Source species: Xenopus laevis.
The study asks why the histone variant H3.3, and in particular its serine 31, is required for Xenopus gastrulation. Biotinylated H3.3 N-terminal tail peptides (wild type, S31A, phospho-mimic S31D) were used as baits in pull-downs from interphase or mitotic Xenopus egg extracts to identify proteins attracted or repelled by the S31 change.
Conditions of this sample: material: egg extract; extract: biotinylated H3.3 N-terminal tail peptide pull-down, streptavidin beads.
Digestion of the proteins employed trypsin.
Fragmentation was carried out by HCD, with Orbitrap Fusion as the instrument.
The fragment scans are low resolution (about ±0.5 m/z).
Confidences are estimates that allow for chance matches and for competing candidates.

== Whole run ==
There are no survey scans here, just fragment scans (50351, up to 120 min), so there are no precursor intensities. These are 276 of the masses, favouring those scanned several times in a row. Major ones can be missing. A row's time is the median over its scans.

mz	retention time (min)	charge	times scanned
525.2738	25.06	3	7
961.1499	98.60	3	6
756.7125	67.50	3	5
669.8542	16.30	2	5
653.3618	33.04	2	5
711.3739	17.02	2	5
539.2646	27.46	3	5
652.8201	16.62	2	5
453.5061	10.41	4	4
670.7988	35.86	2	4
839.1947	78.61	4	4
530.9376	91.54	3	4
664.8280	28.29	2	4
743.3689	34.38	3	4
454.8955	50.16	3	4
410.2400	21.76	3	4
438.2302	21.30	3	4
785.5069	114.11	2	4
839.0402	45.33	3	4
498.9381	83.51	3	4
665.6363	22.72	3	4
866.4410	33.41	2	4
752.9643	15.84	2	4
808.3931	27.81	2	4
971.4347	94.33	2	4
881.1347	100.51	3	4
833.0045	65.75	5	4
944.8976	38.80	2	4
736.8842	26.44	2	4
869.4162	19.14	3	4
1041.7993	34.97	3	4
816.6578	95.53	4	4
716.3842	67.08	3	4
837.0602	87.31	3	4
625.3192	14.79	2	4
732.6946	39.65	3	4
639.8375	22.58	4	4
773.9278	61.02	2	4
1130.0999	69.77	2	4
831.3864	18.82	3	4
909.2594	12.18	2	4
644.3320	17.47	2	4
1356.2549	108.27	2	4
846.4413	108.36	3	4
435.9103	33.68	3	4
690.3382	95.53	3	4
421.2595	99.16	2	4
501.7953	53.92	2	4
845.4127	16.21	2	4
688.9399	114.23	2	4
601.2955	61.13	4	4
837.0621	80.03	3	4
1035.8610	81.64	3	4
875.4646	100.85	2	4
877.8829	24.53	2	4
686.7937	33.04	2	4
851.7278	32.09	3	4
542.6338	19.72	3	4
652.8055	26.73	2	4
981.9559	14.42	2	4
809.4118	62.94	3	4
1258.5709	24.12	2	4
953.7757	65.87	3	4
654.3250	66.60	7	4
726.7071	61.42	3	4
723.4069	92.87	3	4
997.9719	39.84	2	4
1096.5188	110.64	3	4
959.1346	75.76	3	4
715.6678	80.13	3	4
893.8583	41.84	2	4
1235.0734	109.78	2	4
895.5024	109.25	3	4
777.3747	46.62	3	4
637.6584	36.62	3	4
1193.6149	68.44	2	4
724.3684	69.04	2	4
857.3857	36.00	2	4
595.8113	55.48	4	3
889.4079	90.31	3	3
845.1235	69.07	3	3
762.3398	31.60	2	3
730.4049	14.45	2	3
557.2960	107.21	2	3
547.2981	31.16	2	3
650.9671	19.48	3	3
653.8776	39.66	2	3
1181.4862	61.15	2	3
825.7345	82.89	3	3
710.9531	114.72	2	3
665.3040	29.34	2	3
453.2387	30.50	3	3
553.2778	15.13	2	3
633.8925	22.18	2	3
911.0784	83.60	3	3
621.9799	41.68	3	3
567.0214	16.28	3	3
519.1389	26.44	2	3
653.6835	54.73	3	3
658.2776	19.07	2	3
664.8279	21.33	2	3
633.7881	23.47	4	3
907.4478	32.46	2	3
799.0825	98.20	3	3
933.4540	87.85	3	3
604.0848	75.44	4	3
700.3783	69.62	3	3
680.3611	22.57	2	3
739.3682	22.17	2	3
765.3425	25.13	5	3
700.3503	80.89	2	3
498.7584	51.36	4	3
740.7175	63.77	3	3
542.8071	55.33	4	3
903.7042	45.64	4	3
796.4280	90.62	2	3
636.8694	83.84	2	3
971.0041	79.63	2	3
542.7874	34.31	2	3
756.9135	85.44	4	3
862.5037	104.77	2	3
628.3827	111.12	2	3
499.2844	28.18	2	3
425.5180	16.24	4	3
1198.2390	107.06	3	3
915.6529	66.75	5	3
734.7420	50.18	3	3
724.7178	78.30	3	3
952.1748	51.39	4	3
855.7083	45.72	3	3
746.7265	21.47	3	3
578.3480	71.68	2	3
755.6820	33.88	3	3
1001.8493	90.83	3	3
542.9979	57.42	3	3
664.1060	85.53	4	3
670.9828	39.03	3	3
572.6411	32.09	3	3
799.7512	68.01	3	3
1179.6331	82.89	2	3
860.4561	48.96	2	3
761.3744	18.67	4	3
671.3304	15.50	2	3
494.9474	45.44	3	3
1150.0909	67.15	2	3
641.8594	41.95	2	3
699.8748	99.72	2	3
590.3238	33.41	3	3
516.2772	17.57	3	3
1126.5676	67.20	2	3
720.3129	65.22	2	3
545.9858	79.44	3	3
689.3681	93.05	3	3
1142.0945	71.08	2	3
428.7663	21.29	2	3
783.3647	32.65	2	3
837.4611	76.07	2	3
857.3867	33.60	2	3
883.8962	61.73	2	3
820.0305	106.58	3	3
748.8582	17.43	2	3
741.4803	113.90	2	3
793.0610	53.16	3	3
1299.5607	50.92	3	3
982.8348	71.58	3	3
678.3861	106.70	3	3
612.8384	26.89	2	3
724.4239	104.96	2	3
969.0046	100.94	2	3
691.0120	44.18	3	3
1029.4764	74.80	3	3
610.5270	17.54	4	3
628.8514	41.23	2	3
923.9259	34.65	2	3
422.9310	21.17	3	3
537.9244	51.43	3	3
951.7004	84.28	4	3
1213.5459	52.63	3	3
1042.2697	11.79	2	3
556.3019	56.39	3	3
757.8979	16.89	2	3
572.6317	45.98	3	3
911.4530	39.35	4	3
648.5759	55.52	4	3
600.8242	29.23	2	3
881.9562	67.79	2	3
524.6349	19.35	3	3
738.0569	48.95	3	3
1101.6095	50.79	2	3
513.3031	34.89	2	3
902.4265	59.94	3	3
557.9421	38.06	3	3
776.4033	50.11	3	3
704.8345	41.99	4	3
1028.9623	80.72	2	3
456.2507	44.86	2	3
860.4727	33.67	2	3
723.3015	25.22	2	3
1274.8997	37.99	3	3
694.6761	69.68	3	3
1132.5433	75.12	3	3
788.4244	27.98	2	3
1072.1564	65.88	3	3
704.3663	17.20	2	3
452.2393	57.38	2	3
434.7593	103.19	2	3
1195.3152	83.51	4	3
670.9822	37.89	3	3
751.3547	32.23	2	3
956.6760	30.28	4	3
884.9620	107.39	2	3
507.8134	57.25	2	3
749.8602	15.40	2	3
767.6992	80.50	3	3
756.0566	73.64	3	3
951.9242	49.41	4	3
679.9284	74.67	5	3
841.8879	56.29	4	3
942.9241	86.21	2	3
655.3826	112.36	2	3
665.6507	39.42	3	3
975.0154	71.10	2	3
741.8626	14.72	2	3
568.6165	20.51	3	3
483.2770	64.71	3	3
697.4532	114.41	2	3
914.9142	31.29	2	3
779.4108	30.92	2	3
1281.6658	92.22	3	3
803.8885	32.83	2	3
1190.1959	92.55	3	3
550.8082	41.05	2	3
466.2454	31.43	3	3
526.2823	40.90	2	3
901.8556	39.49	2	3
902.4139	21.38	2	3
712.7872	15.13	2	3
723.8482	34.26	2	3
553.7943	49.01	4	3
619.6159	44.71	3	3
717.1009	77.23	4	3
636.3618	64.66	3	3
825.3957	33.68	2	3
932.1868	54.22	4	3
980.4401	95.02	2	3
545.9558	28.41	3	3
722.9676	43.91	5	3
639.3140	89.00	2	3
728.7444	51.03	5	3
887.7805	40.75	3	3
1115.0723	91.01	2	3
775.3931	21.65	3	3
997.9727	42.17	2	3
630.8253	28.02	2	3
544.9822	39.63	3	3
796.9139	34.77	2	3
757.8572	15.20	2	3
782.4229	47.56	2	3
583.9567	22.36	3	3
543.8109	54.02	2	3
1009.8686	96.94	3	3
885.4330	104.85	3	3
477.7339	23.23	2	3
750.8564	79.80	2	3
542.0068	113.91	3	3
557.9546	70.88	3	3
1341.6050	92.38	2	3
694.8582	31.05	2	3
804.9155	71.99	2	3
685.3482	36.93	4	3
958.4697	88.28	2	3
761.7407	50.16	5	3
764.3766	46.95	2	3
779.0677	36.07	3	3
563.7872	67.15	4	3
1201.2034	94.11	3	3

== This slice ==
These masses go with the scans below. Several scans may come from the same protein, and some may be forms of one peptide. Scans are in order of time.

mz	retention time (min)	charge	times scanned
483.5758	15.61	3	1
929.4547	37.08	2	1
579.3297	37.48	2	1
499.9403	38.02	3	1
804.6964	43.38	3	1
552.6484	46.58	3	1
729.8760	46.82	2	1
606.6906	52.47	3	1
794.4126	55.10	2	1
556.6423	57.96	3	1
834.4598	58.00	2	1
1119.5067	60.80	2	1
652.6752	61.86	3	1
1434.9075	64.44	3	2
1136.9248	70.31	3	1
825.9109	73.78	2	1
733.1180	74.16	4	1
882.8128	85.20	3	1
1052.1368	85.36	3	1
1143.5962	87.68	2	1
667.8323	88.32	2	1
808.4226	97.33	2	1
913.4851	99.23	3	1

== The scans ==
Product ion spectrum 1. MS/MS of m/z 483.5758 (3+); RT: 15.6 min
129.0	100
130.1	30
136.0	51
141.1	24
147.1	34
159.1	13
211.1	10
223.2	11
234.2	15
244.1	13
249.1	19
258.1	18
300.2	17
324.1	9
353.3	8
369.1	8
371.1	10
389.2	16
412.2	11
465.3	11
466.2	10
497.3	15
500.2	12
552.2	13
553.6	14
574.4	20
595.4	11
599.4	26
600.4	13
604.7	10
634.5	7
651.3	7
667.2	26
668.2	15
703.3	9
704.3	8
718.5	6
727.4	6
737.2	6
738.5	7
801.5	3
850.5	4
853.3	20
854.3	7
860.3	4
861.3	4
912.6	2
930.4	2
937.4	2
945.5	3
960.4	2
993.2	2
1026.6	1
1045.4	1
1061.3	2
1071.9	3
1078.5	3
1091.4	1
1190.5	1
Ion assignments: 129.0 y1-H2O | 147.1 y1 | 223.2 b4++ | 258.1 y2-NH3 | 552.2 y9++ | 574.4 b5 | 634.5 y5 | 930.4 b8
Putative peptide: EESVELKDEDKK (30%); else AGEEIARSDSREK as its M+1 isotope (25%)
Different peptides fit this precursor.
Source protein: C3H1-type domain-containing protein (XELAEV_18004800mg, A0A974DWW4), if the peptide is right

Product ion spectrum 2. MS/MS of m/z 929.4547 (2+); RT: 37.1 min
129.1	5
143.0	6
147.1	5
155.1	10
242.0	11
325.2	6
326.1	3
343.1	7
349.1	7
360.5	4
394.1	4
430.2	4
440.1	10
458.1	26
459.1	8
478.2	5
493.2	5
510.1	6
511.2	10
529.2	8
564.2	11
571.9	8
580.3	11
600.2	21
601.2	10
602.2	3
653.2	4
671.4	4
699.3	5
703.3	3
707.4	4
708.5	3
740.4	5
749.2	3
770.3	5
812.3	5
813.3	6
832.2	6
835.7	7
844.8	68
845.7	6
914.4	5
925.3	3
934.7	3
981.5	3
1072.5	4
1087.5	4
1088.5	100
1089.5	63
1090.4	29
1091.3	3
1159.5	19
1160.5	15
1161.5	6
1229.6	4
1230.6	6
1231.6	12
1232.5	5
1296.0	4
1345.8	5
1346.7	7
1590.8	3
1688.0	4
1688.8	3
Ion assignments: 129.1 y1-H2O | 143.0 a2 | 147.1 y1 | 325.2 b4 | 349.1 y3 | 394.1 b5-H2O | 478.2 y4 | 580.3 y11++ | 600.2 a7 | 671.4 a8 | 699.3 b8 | 707.4 y6 | 770.3 b9 | 844.8 y17++ | 1088.5 y10 | 1089.5 y10 13C | 1159.5 y11 | 1160.5 y11 13C | 1230.6 y12 | 1345.8 y13 | 1590.8 y16
Putative peptide: AVPGSTDAAPGNIQTEAMK (99%)
Source protein: Cell cycle associated protein 1 S homeolog isoform X1 (caprin1.S, A0A8J0V3B9)

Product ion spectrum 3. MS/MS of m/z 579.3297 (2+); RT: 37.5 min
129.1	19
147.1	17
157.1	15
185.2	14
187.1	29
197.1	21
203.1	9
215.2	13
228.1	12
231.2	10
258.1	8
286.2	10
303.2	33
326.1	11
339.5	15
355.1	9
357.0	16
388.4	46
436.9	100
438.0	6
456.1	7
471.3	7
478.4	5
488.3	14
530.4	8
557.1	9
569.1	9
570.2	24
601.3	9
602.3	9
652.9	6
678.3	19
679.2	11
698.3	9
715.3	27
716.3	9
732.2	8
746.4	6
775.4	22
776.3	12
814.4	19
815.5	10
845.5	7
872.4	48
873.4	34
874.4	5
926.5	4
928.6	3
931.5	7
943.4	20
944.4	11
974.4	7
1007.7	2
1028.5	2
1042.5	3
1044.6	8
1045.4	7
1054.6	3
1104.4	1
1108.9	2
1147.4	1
Ion assignments: 129.1 y1-H2O | 147.1 y1 | 187.1 a2 | 197.1 b2-H2O | 215.2 b2 | 326.1 b3-H2O | 471.3 y4-NH3 | 488.3 y4 | 570.2 parent-H2O++ | 601.3 y5 | 698.3 y6-NH3 | 715.3 y6 | 716.3 y6 13C | 814.4 y7 | 815.5 y7 13C | 926.5 y8-NH3 | 943.4 y8 | 944.4 y8 13C | 1044.6 y9 | 1045.4 y9 13C
Putative peptide: LTEVNLNNIK (99%)
Source protein: Tropomodulin 2 (XELAEV_18018206mg, A0A974DCJ1)

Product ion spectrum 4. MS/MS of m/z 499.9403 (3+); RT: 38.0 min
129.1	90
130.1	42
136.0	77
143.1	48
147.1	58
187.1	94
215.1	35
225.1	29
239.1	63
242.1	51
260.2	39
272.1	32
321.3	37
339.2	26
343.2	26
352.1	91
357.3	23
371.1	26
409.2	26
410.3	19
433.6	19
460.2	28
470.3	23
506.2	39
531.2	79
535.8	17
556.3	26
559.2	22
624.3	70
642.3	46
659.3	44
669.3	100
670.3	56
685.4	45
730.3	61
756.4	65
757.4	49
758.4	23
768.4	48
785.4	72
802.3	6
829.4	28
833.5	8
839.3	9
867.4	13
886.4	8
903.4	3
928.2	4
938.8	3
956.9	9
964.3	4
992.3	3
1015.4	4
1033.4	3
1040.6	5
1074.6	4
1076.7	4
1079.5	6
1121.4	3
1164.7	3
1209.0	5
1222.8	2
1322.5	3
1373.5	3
Ion assignments: 129.1 y1-H2O | 136.0 immonium Y | 147.1 y1 | 225.1 b4++ | 239.1 b2 | 242.1 y2-H2O | 260.2 y2 | 352.1 b3 | 460.2 y4 | 506.2 b5 | 531.2 y5 | 642.3 y6-NH3 | 659.3 y6 | 669.3 b6 | 670.3 b6 13C | 730.3 y7 | 768.4 b7 | 829.4 y8 | 839.3 b8
Putative peptide: THLPGYVAQAAELK (99%)
Source protein: Peroxiredoxin-5 (XELAEV_18022201mg, A0A974HNH0)

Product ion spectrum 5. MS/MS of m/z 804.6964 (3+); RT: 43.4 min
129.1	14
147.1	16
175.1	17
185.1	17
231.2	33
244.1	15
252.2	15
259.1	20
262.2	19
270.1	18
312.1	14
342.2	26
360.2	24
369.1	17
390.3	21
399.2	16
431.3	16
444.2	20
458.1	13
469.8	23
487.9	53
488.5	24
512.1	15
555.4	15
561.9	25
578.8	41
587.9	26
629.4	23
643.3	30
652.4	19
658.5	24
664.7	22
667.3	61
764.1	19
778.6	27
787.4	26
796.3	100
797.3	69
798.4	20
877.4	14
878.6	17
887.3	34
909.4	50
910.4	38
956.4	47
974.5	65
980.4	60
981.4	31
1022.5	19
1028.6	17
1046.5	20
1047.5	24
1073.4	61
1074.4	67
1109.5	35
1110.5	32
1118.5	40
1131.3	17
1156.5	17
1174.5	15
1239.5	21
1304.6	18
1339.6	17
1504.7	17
Ion assignments: 129.1 a1 | 175.1 y1 | 259.1 y2-NH3 | 399.2 b3 | 444.2 b7++ | 487.9 b8++ | 555.4 y9++ | 578.8 b10-H2O++ | 587.9 b10++ | 643.3 b11-H2O++ | 652.4 b11++ | 667.3 y5 | 796.3 y6 | 878.6 y15++ | 887.3 b7 | 909.4 y7 | 910.4 y7 13C | 956.4 b8-H2O | 974.5 b8 | 980.4 y8 | 981.4 y8 13C | 1073.4 b9 | 1109.5 y9 | 1174.5 b10 | 1339.6 y11
Putative peptide: REIEEDDSVTEEAIENYNTR (99%)
Source protein: a variant or close relative of N-acetylneuraminate-9-phosphate synthase (nans.S, Q6IRP2)

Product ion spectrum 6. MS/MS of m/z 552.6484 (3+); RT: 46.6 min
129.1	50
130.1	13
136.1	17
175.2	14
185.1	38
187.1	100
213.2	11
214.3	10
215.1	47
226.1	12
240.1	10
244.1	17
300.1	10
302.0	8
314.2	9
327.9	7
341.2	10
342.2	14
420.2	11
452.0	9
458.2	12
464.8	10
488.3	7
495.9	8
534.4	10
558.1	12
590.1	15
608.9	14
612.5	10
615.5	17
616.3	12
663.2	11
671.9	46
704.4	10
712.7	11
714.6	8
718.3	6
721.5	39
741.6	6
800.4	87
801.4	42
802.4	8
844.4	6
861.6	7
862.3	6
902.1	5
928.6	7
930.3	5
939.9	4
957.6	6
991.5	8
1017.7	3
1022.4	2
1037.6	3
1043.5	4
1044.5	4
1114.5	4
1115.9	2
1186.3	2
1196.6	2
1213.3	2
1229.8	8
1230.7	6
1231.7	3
Ion assignments: 175.2 y1 | 187.1 a2 | 215.1 b2 | 314.2 b3 | 420.2 b8-NH3++ or b8-H2O++ | 464.8 y8++ | 558.1 y10++ | 590.1 y5 | 615.5 y11++ | 671.9 y12++ | 721.5 y13++ | 741.6 b14++ | 800.4 y7 | 801.4 y7 13C | 928.6 y8 | 1043.5 y9 | 1114.5 y10
Putative peptide: TLVIDADKPISSQLR (99%)
Source protein: a variant or close relative of Cytoplasmic dynein 1 heavy chain 1 (dync1h1.L, A0A1L8F9X9)

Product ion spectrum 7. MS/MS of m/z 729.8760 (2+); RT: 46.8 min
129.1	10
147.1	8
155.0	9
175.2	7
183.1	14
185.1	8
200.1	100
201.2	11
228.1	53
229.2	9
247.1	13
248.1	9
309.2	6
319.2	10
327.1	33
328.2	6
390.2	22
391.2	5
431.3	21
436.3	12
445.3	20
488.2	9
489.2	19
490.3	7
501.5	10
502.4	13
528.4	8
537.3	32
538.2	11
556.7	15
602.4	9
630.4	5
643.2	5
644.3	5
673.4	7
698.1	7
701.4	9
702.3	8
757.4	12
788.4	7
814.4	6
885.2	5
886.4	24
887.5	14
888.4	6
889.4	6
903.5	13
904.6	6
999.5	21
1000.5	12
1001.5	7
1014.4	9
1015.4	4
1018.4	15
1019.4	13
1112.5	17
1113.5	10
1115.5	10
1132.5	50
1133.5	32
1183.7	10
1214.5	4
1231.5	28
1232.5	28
Ion assignments: 129.1 y1-H2O | 147.1 y1 | 200.1 a2 | 228.1 b2 | 248.1 y2 | 309.2 b3-H2O | 319.2 y3 | 327.1 b3 | 390.2 y4 | 391.2 y4 13C | 489.2 y5 | 490.3 y5 13C | 602.4 y6 | 643.2 a6 | 673.4 y7 | 788.4 y8 | 886.4 y9-NH3 | 887.5 y9-NH3 13C | 903.5 y9 | 904.6 y9 13C | 1018.4 y10 | 1112.5 a11 | 1115.5 y11-NH3 | 1132.5 y11 | 1133.5 y11 13C | 1214.5 y12-NH3 | 1231.5 y12
Putative peptide: NLVNDDDAIVAATK (99%)
Source protein: Ubiquitin-protein ligase E3A (ube3a.S, Q7ZTL9)

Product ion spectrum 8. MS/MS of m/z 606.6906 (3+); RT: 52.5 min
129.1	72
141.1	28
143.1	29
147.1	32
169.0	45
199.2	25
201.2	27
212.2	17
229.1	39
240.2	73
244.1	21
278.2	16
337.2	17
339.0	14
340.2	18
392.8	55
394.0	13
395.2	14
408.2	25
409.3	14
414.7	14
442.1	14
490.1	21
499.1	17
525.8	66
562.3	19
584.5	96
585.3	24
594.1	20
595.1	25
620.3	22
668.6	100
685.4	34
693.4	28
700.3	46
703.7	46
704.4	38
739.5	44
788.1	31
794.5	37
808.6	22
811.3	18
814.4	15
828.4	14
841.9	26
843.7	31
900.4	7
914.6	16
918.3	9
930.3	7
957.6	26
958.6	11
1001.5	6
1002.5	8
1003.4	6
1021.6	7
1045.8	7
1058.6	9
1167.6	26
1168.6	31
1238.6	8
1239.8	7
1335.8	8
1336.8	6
Ion assignments: 129.1 y1-H2O | 143.1 b2 | 147.1 y1 | 244.1 b3 | 278.2 y2 | 414.7 y7++ | 525.8 y15+++ | 562.3 b7-H2O | 584.5 y10++ | 620.3 y11++ | 668.6 y12++ | 700.3 y6 | 703.7 y13++ | 739.5 y14++ | 788.1 y15++ | 957.6 y8 | 958.6 y8 13C | 1167.6 y10 | 1238.6 y11 | 1239.8 y11 13C | 1335.8 y12 | 1336.8 y12 13C
Putative peptide: AATPAAPAPIEKPIVLMK (99%)
Source protein: Nonsense-mediated mRNA decay factor SMG9 (smg9, Q05AW9)

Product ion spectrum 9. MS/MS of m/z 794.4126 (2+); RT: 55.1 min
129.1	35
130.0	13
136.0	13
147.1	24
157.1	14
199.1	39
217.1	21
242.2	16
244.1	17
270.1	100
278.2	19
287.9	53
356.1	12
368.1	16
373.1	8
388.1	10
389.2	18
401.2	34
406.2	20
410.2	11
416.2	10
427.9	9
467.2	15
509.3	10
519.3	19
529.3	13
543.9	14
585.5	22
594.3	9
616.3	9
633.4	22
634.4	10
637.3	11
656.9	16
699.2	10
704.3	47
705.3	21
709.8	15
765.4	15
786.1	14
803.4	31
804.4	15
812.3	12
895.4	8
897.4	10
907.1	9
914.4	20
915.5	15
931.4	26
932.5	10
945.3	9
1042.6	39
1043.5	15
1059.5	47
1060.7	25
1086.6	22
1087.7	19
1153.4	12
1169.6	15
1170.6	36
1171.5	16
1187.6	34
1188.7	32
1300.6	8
Ion assignments: 129.1 y1-H2O | 147.1 y1 | 199.1 b2-H2O | 217.1 b2 | 270.1 b3-H2O | 278.2 y2 | 287.9 b3 | 373.1 a4 | 388.1 y3-H2O | 389.2 y3-NH3 | 401.2 b4 | 406.2 y3 | 519.3 y4 | 529.3 b5 | 594.3 y10++ | 616.3 y5-NH3 | 633.4 y5 | 634.4 y5 13C | 704.3 y6 | 705.3 y6 13C | 803.4 y7 | 804.4 y7 13C | 914.4 y8-NH3 | 931.4 y8 | 932.5 y8 13C | 1059.5 y9 | 1169.6 y10-H2O | 1170.6 y10-NH3 | 1171.5 y10-NH3 13C | 1187.6 y10 | 1188.7 y10 13C | 1300.6 y11
Putative peptide: DTAIQQQVANLQMK (99%)
Source protein: a variant or close relative of Cytoplasmic dynein 1 heavy chain 1 (dync1h1.L, A0A1L8F9X9)

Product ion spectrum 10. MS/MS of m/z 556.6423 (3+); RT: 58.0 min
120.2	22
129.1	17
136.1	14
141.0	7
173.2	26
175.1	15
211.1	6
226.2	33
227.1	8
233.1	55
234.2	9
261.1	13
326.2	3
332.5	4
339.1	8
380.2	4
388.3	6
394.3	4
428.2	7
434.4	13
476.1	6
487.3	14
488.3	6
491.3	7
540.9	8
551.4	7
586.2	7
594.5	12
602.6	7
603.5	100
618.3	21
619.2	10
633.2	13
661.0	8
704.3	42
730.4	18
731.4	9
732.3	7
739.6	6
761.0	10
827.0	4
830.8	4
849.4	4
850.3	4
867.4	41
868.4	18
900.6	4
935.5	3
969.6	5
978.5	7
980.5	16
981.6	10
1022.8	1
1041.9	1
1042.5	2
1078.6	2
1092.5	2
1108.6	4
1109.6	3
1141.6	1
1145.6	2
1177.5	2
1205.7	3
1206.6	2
Ion assignments: 175.1 y1 | 233.1 a2 | 261.1 b2 | 434.4 y7++ | 491.3 y8++ | 594.5 y10-H2O++ | 603.5 y10++ | 633.2 b11++ | 661.0 y11++ | 704.3 y12++ | 730.4 y6 | 731.4 y6 13C | 761.0 y13++ | 849.4 y7-H2O | 867.4 y7 | 868.4 y7 13C | 980.5 y8 | 981.6 y8 13C | 1108.6 y9 | 1109.6 y9 13C | 1205.7 y10 | 1206.6 y10 13C
Putative peptide: FLSDPQIHTILVER (99%)
Source protein: Cytoplasmic dynein 1 heavy chain 1 (dync1h1.L, A0A1L8F9X9)

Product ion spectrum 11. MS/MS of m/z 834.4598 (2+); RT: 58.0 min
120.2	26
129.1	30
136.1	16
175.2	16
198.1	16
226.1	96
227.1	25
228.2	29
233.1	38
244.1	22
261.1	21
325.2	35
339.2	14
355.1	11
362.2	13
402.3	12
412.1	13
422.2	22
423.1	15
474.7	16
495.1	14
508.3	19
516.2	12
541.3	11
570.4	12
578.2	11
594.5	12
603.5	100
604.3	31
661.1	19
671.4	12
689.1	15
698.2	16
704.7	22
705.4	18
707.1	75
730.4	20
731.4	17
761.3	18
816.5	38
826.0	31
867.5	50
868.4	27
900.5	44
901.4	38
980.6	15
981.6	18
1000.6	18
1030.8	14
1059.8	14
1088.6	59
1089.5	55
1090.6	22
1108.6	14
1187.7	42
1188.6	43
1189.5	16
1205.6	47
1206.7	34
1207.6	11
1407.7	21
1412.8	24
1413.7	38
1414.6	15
Same neutral mass as scan 10, at another charge and at about the same time. Shared peaks include that scan's y6, y7, y8, y9, y10, y10++, y11++ and y12++.
Ion assignments: 175.2 y1 | 233.1 a2 | 261.1 b2 | 516.2 y4 | 603.5 y10++ | 661.1 y11++ | 671.4 b6-NH3 | 704.7 y12++ | 730.4 y6 | 867.5 y7 | 868.4 y7 13C | 980.6 y8 | 1108.6 y9 | 1205.6 y10 | 1206.7 y10 13C | 1407.7 y12
Putative peptide: FLSDPQIHTILVER (99%)
Source protein: Cytoplasmic dynein 1 heavy chain 1 (dync1h1.L, A0A1L8F9X9)

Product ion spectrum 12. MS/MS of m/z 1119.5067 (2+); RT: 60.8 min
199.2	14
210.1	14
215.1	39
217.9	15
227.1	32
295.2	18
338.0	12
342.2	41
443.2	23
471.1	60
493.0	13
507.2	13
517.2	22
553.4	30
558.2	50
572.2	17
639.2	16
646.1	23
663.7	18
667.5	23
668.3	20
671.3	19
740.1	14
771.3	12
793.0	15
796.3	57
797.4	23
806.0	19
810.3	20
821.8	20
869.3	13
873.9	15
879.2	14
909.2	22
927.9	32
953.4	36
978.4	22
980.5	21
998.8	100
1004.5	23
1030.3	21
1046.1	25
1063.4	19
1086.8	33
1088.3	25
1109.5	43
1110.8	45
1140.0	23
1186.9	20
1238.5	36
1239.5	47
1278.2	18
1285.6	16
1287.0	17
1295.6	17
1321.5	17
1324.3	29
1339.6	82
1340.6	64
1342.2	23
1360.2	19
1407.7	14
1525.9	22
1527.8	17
Ion assignments: 215.1 a2 | 553.4 y4 | 796.3 y6 | 797.4 y6 13C | 980.5 y8 | 998.8 y17++ | 1109.5 y9 | 1110.8 parent-H2O++ | 1238.5 y10 | 1321.5 y11-H2O | 1339.6 y11 | 1340.6 y11 13C
Putative peptide: EIPEDESVTEEAIENYNTR (99%)
Source protein: N-acetylneuraminate-9-phosphate synthase (nans.S, Q6IRP2)

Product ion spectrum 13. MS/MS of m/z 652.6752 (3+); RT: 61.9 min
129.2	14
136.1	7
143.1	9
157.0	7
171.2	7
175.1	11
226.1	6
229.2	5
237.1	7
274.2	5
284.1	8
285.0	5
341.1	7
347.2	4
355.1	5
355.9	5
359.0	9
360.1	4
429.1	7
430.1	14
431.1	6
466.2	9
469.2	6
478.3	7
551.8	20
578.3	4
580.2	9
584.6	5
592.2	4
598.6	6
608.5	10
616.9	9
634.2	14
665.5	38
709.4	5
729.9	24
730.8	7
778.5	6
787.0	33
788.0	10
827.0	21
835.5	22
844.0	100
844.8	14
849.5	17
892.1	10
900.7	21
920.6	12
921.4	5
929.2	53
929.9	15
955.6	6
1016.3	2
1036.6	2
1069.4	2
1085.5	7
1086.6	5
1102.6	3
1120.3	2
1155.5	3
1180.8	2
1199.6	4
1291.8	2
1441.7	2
Ion assignments: 136.1 immonium Y | 175.1 y1 | 274.2 y2 | 430.1 y3 | 478.3 y7++ | 551.8 y8++ | 608.5 y9++ | 665.5 y10++ | 729.9 y11++ | 787.0 y12++ | 827.0 y6 | 844.0 y13++ | 900.7 y14++ | 929.2 y15++ | 1085.5 y8-NH3 | 1086.6 y8-NH3 13C | 1102.6 y8
Putative peptide: VGINNENLFQYAYRVR (99%)
Source protein: Galectin (lgals3.L, Q7ZSY1)

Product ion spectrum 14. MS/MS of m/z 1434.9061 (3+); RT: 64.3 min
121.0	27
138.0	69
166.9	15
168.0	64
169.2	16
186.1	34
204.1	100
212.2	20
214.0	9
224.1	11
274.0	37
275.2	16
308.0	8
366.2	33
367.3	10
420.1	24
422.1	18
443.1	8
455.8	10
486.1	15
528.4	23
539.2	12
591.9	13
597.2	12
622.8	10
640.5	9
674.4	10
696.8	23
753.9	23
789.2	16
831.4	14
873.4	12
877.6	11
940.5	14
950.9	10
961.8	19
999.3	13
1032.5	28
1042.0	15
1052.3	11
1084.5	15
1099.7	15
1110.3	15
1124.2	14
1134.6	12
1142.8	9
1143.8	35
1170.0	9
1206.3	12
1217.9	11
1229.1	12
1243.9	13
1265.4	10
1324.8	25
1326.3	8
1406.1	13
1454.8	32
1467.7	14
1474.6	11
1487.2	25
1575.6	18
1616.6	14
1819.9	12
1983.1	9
Ion assignments: no ion series assigned
Putative peptide: not identified

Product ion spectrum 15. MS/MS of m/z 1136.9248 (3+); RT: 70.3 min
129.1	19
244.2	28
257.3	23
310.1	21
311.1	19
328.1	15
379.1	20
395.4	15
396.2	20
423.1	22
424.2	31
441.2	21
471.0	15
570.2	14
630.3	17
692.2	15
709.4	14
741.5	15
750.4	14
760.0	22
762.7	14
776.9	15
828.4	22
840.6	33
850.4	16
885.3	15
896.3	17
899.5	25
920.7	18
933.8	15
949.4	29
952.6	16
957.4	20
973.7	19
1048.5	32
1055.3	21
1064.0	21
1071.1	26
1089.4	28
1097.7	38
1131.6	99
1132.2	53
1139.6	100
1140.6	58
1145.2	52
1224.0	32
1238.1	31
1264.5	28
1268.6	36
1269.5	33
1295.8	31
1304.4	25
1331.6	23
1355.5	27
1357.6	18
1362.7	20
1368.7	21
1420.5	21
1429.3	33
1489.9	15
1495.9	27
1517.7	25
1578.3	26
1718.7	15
Ion assignments: 129.1 y1-H2O or b2++ | 257.3 b2 | 310.1 b3-H2O | 328.1 b3 | 423.1 b4-H2O | 424.2 b4-NH3 | 441.2 b4 | 570.2 y11++ | 630.3 y6 | 741.5 y7-H2O | 850.4 b8-H2O | 952.6 y26+++ | 957.4 b17++ | 1048.5 y19++ | 1055.3 b29+++ | 1071.1 b19++ | 1139.6 y11 | 1140.6 y11 13C | 1268.6 y12 | 1269.5 y12 13C | 1295.8 b12-H2O | 1489.9 b27++ | 1495.9 y14
Putative peptide: QQAIIADKQMSVKEDLDQVEPAVIEAQNAVK (90%)
Source protein: Cytoplasmic dynein 1 heavy chain 1 (dync1h1.L, A0A1L8F9X9)

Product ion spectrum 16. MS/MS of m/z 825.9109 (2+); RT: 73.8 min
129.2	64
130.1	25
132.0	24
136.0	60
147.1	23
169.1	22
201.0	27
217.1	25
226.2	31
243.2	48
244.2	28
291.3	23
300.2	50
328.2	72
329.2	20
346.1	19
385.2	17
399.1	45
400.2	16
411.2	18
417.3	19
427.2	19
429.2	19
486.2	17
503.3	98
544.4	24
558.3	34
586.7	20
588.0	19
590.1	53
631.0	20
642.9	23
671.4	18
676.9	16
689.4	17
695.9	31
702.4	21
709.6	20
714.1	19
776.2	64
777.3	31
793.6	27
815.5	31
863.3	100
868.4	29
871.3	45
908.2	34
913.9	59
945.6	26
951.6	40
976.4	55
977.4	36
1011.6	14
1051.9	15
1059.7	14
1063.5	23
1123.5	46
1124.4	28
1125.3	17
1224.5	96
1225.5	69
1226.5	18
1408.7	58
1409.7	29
Ion assignments: 129.2 a2 or y1-H2O | 147.1 y1 | 217.1 y2-NH3 | 291.3 y3 | 328.2 b5 | 399.1 a6 | 427.2 b6 | 486.2 y5-NH3 | 503.3 y5 | 590.1 y6 | 776.2 y7 | 777.3 y7 13C | 863.3 y8 | 976.4 y9 | 977.4 y9 13C | 1123.5 y10 | 1124.4 y10 13C | 1224.5 y11 | 1225.5 y11 13C
Putative peptide: VGGGGVTFLSWSPDGSK (99%)
Source protein: Aladin seven-bladed propeller domain-containing protein (XELAEV_18013592mg, A0A974DPV8)

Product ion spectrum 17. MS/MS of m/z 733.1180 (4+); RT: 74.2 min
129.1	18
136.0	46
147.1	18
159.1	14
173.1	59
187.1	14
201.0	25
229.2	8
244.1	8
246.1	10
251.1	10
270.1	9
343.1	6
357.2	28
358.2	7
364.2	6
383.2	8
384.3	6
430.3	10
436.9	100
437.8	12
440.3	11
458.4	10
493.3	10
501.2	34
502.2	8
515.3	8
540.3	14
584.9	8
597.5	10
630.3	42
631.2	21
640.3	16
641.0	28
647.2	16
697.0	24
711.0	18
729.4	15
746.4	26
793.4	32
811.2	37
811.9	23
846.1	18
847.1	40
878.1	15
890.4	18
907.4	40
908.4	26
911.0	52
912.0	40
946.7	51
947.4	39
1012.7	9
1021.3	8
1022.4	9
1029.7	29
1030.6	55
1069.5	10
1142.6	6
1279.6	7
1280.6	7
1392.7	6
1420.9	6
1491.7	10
Ion assignments: 597.5 b10++ | 640.3 y12++ or y5 | 641.0 y18+++ | 697.0 y6 | 729.4 y20+++ | 811.9 y7 | 1029.7 y19++
Putative peptide: MWEIAIQHALM(ox)PVNPKGANDGSIQHR (20%); else M(ox)WEIAIQHALMPVNPKGANDGSIQHR (5%)
Positional isomers that this scan does not fully resolve.
Source protein: Serine/threonine-protein kinase (prkd1.L, A0A8J1LI84), if the peptide is right

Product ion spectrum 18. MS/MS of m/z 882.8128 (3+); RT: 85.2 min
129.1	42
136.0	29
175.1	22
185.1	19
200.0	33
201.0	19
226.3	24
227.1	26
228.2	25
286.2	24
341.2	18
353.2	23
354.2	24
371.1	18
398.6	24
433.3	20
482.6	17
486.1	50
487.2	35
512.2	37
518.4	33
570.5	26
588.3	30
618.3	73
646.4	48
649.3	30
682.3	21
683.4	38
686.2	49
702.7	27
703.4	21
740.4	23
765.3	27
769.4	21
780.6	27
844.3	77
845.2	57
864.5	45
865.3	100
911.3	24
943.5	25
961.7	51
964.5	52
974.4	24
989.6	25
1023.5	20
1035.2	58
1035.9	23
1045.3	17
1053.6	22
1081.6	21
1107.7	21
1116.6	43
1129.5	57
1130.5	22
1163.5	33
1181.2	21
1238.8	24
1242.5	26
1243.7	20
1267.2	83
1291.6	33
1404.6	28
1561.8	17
Ion assignments: 129.1 y1-H2O | 185.1 b3++ or a2 | 341.2 a3 | 433.3 b8++ | 482.6 b9++ | 518.4 b10++ | 618.3 y5 | 646.4 b12++ | 702.7 b13++ | 844.3 y7 | 865.3 b8 | 943.5 y8 | 964.5 b9 | 1129.5 y10 | 1130.5 y10 13C | 1163.5 b11 | 1242.5 y11 | 1243.7 y11 13C | 1291.6 b12 | 1404.6 b13
Putative peptide: VLRPQVTAVAQQILGEVPEPQDMK (90%)
Source protein: a variant or close relative of Cytoplasmic dynein 1 heavy chain 1 (dync1h1.L, A0A1L8F9X9)

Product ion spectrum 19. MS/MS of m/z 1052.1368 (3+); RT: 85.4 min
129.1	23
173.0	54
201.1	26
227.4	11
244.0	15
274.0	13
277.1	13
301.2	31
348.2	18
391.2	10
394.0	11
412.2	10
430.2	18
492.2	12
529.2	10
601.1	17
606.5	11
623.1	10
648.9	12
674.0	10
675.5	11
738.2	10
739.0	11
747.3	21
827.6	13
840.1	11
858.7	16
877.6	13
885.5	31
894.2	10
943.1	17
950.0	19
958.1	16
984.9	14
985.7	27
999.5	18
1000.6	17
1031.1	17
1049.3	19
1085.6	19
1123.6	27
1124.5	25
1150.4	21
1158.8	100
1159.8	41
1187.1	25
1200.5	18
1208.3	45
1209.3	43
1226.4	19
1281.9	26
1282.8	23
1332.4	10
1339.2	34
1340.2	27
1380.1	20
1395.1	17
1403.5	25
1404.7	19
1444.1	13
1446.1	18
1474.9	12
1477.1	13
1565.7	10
Ion assignments: no ion series assigned
Putative peptide: not identified

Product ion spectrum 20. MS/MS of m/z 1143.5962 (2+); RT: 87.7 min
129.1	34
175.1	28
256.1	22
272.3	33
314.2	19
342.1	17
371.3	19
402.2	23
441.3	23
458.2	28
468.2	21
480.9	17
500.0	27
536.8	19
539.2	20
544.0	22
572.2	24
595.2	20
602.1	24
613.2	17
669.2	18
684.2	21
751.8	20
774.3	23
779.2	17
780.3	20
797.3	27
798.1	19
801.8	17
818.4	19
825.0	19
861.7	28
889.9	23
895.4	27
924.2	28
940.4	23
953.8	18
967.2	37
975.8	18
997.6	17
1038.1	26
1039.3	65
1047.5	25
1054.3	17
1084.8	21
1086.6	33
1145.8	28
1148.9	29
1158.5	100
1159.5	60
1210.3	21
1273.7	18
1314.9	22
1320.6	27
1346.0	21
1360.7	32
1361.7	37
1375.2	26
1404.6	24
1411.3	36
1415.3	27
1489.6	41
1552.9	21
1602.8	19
Ion assignments: 175.1 y1 | 272.3 y2 | 458.2 b5 | 468.2 y4-H2O | 684.2 b7 | 774.3 y7 | 797.3 b8 | 801.8 y15++ | 1158.5 y11 | 1159.5 y11 13C | 1273.7 y12 | 1360.7 y13 | 1489.6 y14 | 1602.8 y15
Putative peptide: AESLGILLESDPSISNSSLTPR (90%)
Source protein: Neurabin-1 (ppp1r9al.S, A0A8J0U0G3)

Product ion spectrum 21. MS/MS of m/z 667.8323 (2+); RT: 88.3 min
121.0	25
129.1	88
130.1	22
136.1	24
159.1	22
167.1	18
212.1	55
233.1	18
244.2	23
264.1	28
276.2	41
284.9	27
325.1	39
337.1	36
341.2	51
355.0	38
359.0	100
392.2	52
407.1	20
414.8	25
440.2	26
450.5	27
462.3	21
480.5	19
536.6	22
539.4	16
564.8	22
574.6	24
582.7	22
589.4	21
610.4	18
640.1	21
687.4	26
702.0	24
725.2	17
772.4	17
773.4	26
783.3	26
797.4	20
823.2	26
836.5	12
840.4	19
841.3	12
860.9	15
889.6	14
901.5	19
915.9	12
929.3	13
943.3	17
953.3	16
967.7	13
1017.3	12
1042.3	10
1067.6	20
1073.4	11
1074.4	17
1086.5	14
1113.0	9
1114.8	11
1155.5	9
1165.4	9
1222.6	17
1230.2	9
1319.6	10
Ion assignments: 159.1 immonium W | 264.1 y2 | 392.2 y3 | 539.4 y4 | 582.7 y9++ | 610.4 b6 | 725.2 y5 | 840.4 y6 | 841.3 y6 13C | 943.3 b8 | 953.3 y7 | 1067.6 y8
Putative peptide: LGPNLDWFKNM (99%)
Source protein: NADH dehydrogenase [ubiquinone] 1 alpha subcomplex subunit 3 (ndufa3.S, A0A974CDT0)

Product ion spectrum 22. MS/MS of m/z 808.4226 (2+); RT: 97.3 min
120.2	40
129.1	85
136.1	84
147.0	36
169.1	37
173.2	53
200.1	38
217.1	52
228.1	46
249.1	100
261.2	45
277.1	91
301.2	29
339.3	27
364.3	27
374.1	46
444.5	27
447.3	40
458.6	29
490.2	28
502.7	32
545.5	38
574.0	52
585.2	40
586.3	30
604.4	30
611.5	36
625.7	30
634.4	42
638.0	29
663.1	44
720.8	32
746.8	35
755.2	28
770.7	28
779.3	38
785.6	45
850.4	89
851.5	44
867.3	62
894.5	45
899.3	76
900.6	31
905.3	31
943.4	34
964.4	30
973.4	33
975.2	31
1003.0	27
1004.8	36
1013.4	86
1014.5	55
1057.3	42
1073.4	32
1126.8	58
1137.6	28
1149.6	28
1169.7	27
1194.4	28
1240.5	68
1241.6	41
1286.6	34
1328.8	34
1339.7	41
Ion assignments: 120.2 immonium F | 129.1 y1-H2O | 136.1 immonium Y | 147.0 y1 | 249.1 a2 | 261.2 y2 | 277.1 b2 | 374.1 y3 | 490.2 b4 | 585.2 b5-H2O | 634.4 y5 | 850.4 y7 | 851.5 y7 13C | 867.3 b7 | 1013.4 y8 | 1014.5 y8 13C | 1126.8 y9 | 1240.5 y10 | 1241.6 y10 13C | 1339.7 y11
Putative peptide: EFVNLYTDFILNK (99%)
Source protein: Ubiquitin-protein ligase E3A (ube3a.S, Q7ZTL9)

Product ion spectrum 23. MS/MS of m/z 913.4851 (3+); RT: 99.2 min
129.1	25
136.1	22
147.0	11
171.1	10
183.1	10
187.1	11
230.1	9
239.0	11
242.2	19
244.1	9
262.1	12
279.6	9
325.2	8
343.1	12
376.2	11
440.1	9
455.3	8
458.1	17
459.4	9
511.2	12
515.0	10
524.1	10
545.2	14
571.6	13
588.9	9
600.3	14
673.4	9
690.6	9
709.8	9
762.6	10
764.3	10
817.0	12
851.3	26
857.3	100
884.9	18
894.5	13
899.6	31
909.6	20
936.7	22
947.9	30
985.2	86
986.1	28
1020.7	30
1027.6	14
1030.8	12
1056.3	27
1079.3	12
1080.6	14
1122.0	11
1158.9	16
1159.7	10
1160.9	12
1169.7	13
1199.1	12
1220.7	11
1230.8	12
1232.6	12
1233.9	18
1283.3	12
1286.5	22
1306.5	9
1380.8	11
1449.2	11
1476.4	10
Relative to scan 2, the neutral mass is about 880.54 Da heavier. The peaks in common include scan 2's b4 and y1. Moved by the same mass, divided by the ion's charge: scan 2's y11++ to 1020.7 (y19++ here).
Ion assignments: 129.1 y1-H2O | 147.0 y1 | 171.1 b2 | 244.1 y2-H2O | 262.1 y2 | 325.2 b4 | 545.2 y5 | 851.3 y15++ | 857.3 y25+++ | 899.6 y8 | 936.7 y17++ | 985.2 y18++ | 1020.7 y19++ | 1027.6 y9 | 1056.3 y20++ | 1158.9 y10 | 1159.7 y10 13C | 1380.8 b15
Putative peptide: AVPGSTDAAPGNIQTEAMKQILGIIDK (99%)
Source protein: Cell cycle associated protein 1 S homeolog isoform X1 (caprin1.S, A0A8J0V3B9)

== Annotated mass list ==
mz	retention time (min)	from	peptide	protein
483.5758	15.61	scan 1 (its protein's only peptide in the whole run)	EESVELKDEDKK (only a guess)	C3H1-type domain-containing protein (A0A974DWW4), if the peptide is right (rests on one peptide)
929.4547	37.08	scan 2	AVPGSTDAAPGNIQTEAMK	caprin1.S
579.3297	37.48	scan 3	LTEVNLNNIK	Tropomodulin 2 (A0A974DCJ1)
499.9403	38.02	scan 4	THLPGYVAQAAELK	Peroxiredoxin-5 (A0A974HNH0)
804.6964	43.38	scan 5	REIEEDDSVTEEAIENYNTR	a variant or close relative of nans.S
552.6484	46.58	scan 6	TLVIDADKPISSQLR	a variant or close relative of dync1h1.L
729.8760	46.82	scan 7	NLVNDDDAIVAATK	ube3a.S
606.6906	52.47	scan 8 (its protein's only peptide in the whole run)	AATPAAPAPIEKPIVLMK	smg9 (rests on one peptide)
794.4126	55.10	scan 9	DTAIQQQVANLQMK	a variant or close relative of dync1h1.L
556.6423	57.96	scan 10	FLSDPQIHTILVER	dync1h1.L
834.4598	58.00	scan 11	FLSDPQIHTILVER	dync1h1.L
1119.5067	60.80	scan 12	EIPEDESVTEEAIENYNTR	nans.S
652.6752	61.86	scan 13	VGINNENLFQYAYRVR	lgals3.L
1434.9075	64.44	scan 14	unlabelled	-
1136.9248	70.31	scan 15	QQAIIADKQMSVKEDLDQVEPAVIEAQNAVK	dync1h1.L
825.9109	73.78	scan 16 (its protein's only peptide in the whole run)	VGGGGVTFLSWSPDGSK	Aladin seven-bladed propeller domain-containing protein (A0A974DPV8) (rests on one peptide)
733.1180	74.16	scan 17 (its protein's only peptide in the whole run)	MWEIAIQHALM(ox)PVNPKGANDGSIQHR (only a guess)	prkd1.L, if the peptide is right (rests on one peptide)
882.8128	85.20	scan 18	VLRPQVTAVAQQILGEVPEPQDMK	a variant or close relative of dync1h1.L
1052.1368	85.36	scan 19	unlabelled	-
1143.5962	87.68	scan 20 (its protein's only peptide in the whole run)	AESLGILLESDPSISNSSLTPR	ppp1r9al.S (rests on one peptide)
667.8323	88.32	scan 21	LGPNLDWFKNM	ndufa3.S
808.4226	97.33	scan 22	EFVNLYTDFILNK	ube3a.S
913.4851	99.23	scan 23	AVPGSTDAAPGNIQTEAMKQILGIIDK	caprin1.S

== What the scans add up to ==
- Scans 2 and 23: 2 peptides of Cell cycle associated protein 1 S homeolog isoform X1 (caprin1.S, A0A8J0V3B9). These scans cover residues 9-35 of its 692 residues.
- Scans 5 and 12: 2 peptides of N-acetylneuraminate-9-phosphate synthase (nans.S, Q6IRP2) or of its close relatives.
- Scans 6, 9, 10, 11, 15 and 18: 5 peptides of Cytoplasmic dynein 1 heavy chain 1 (dync1h1.L, A0A1L8F9X9) or of its close relatives.
- Scans 7 and 22: 2 peptides of Ubiquitin-protein ligase E3A (ube3a.S, Q7ZTL9). These scans cover residues 393-406 and 745-757 of its 908 residues.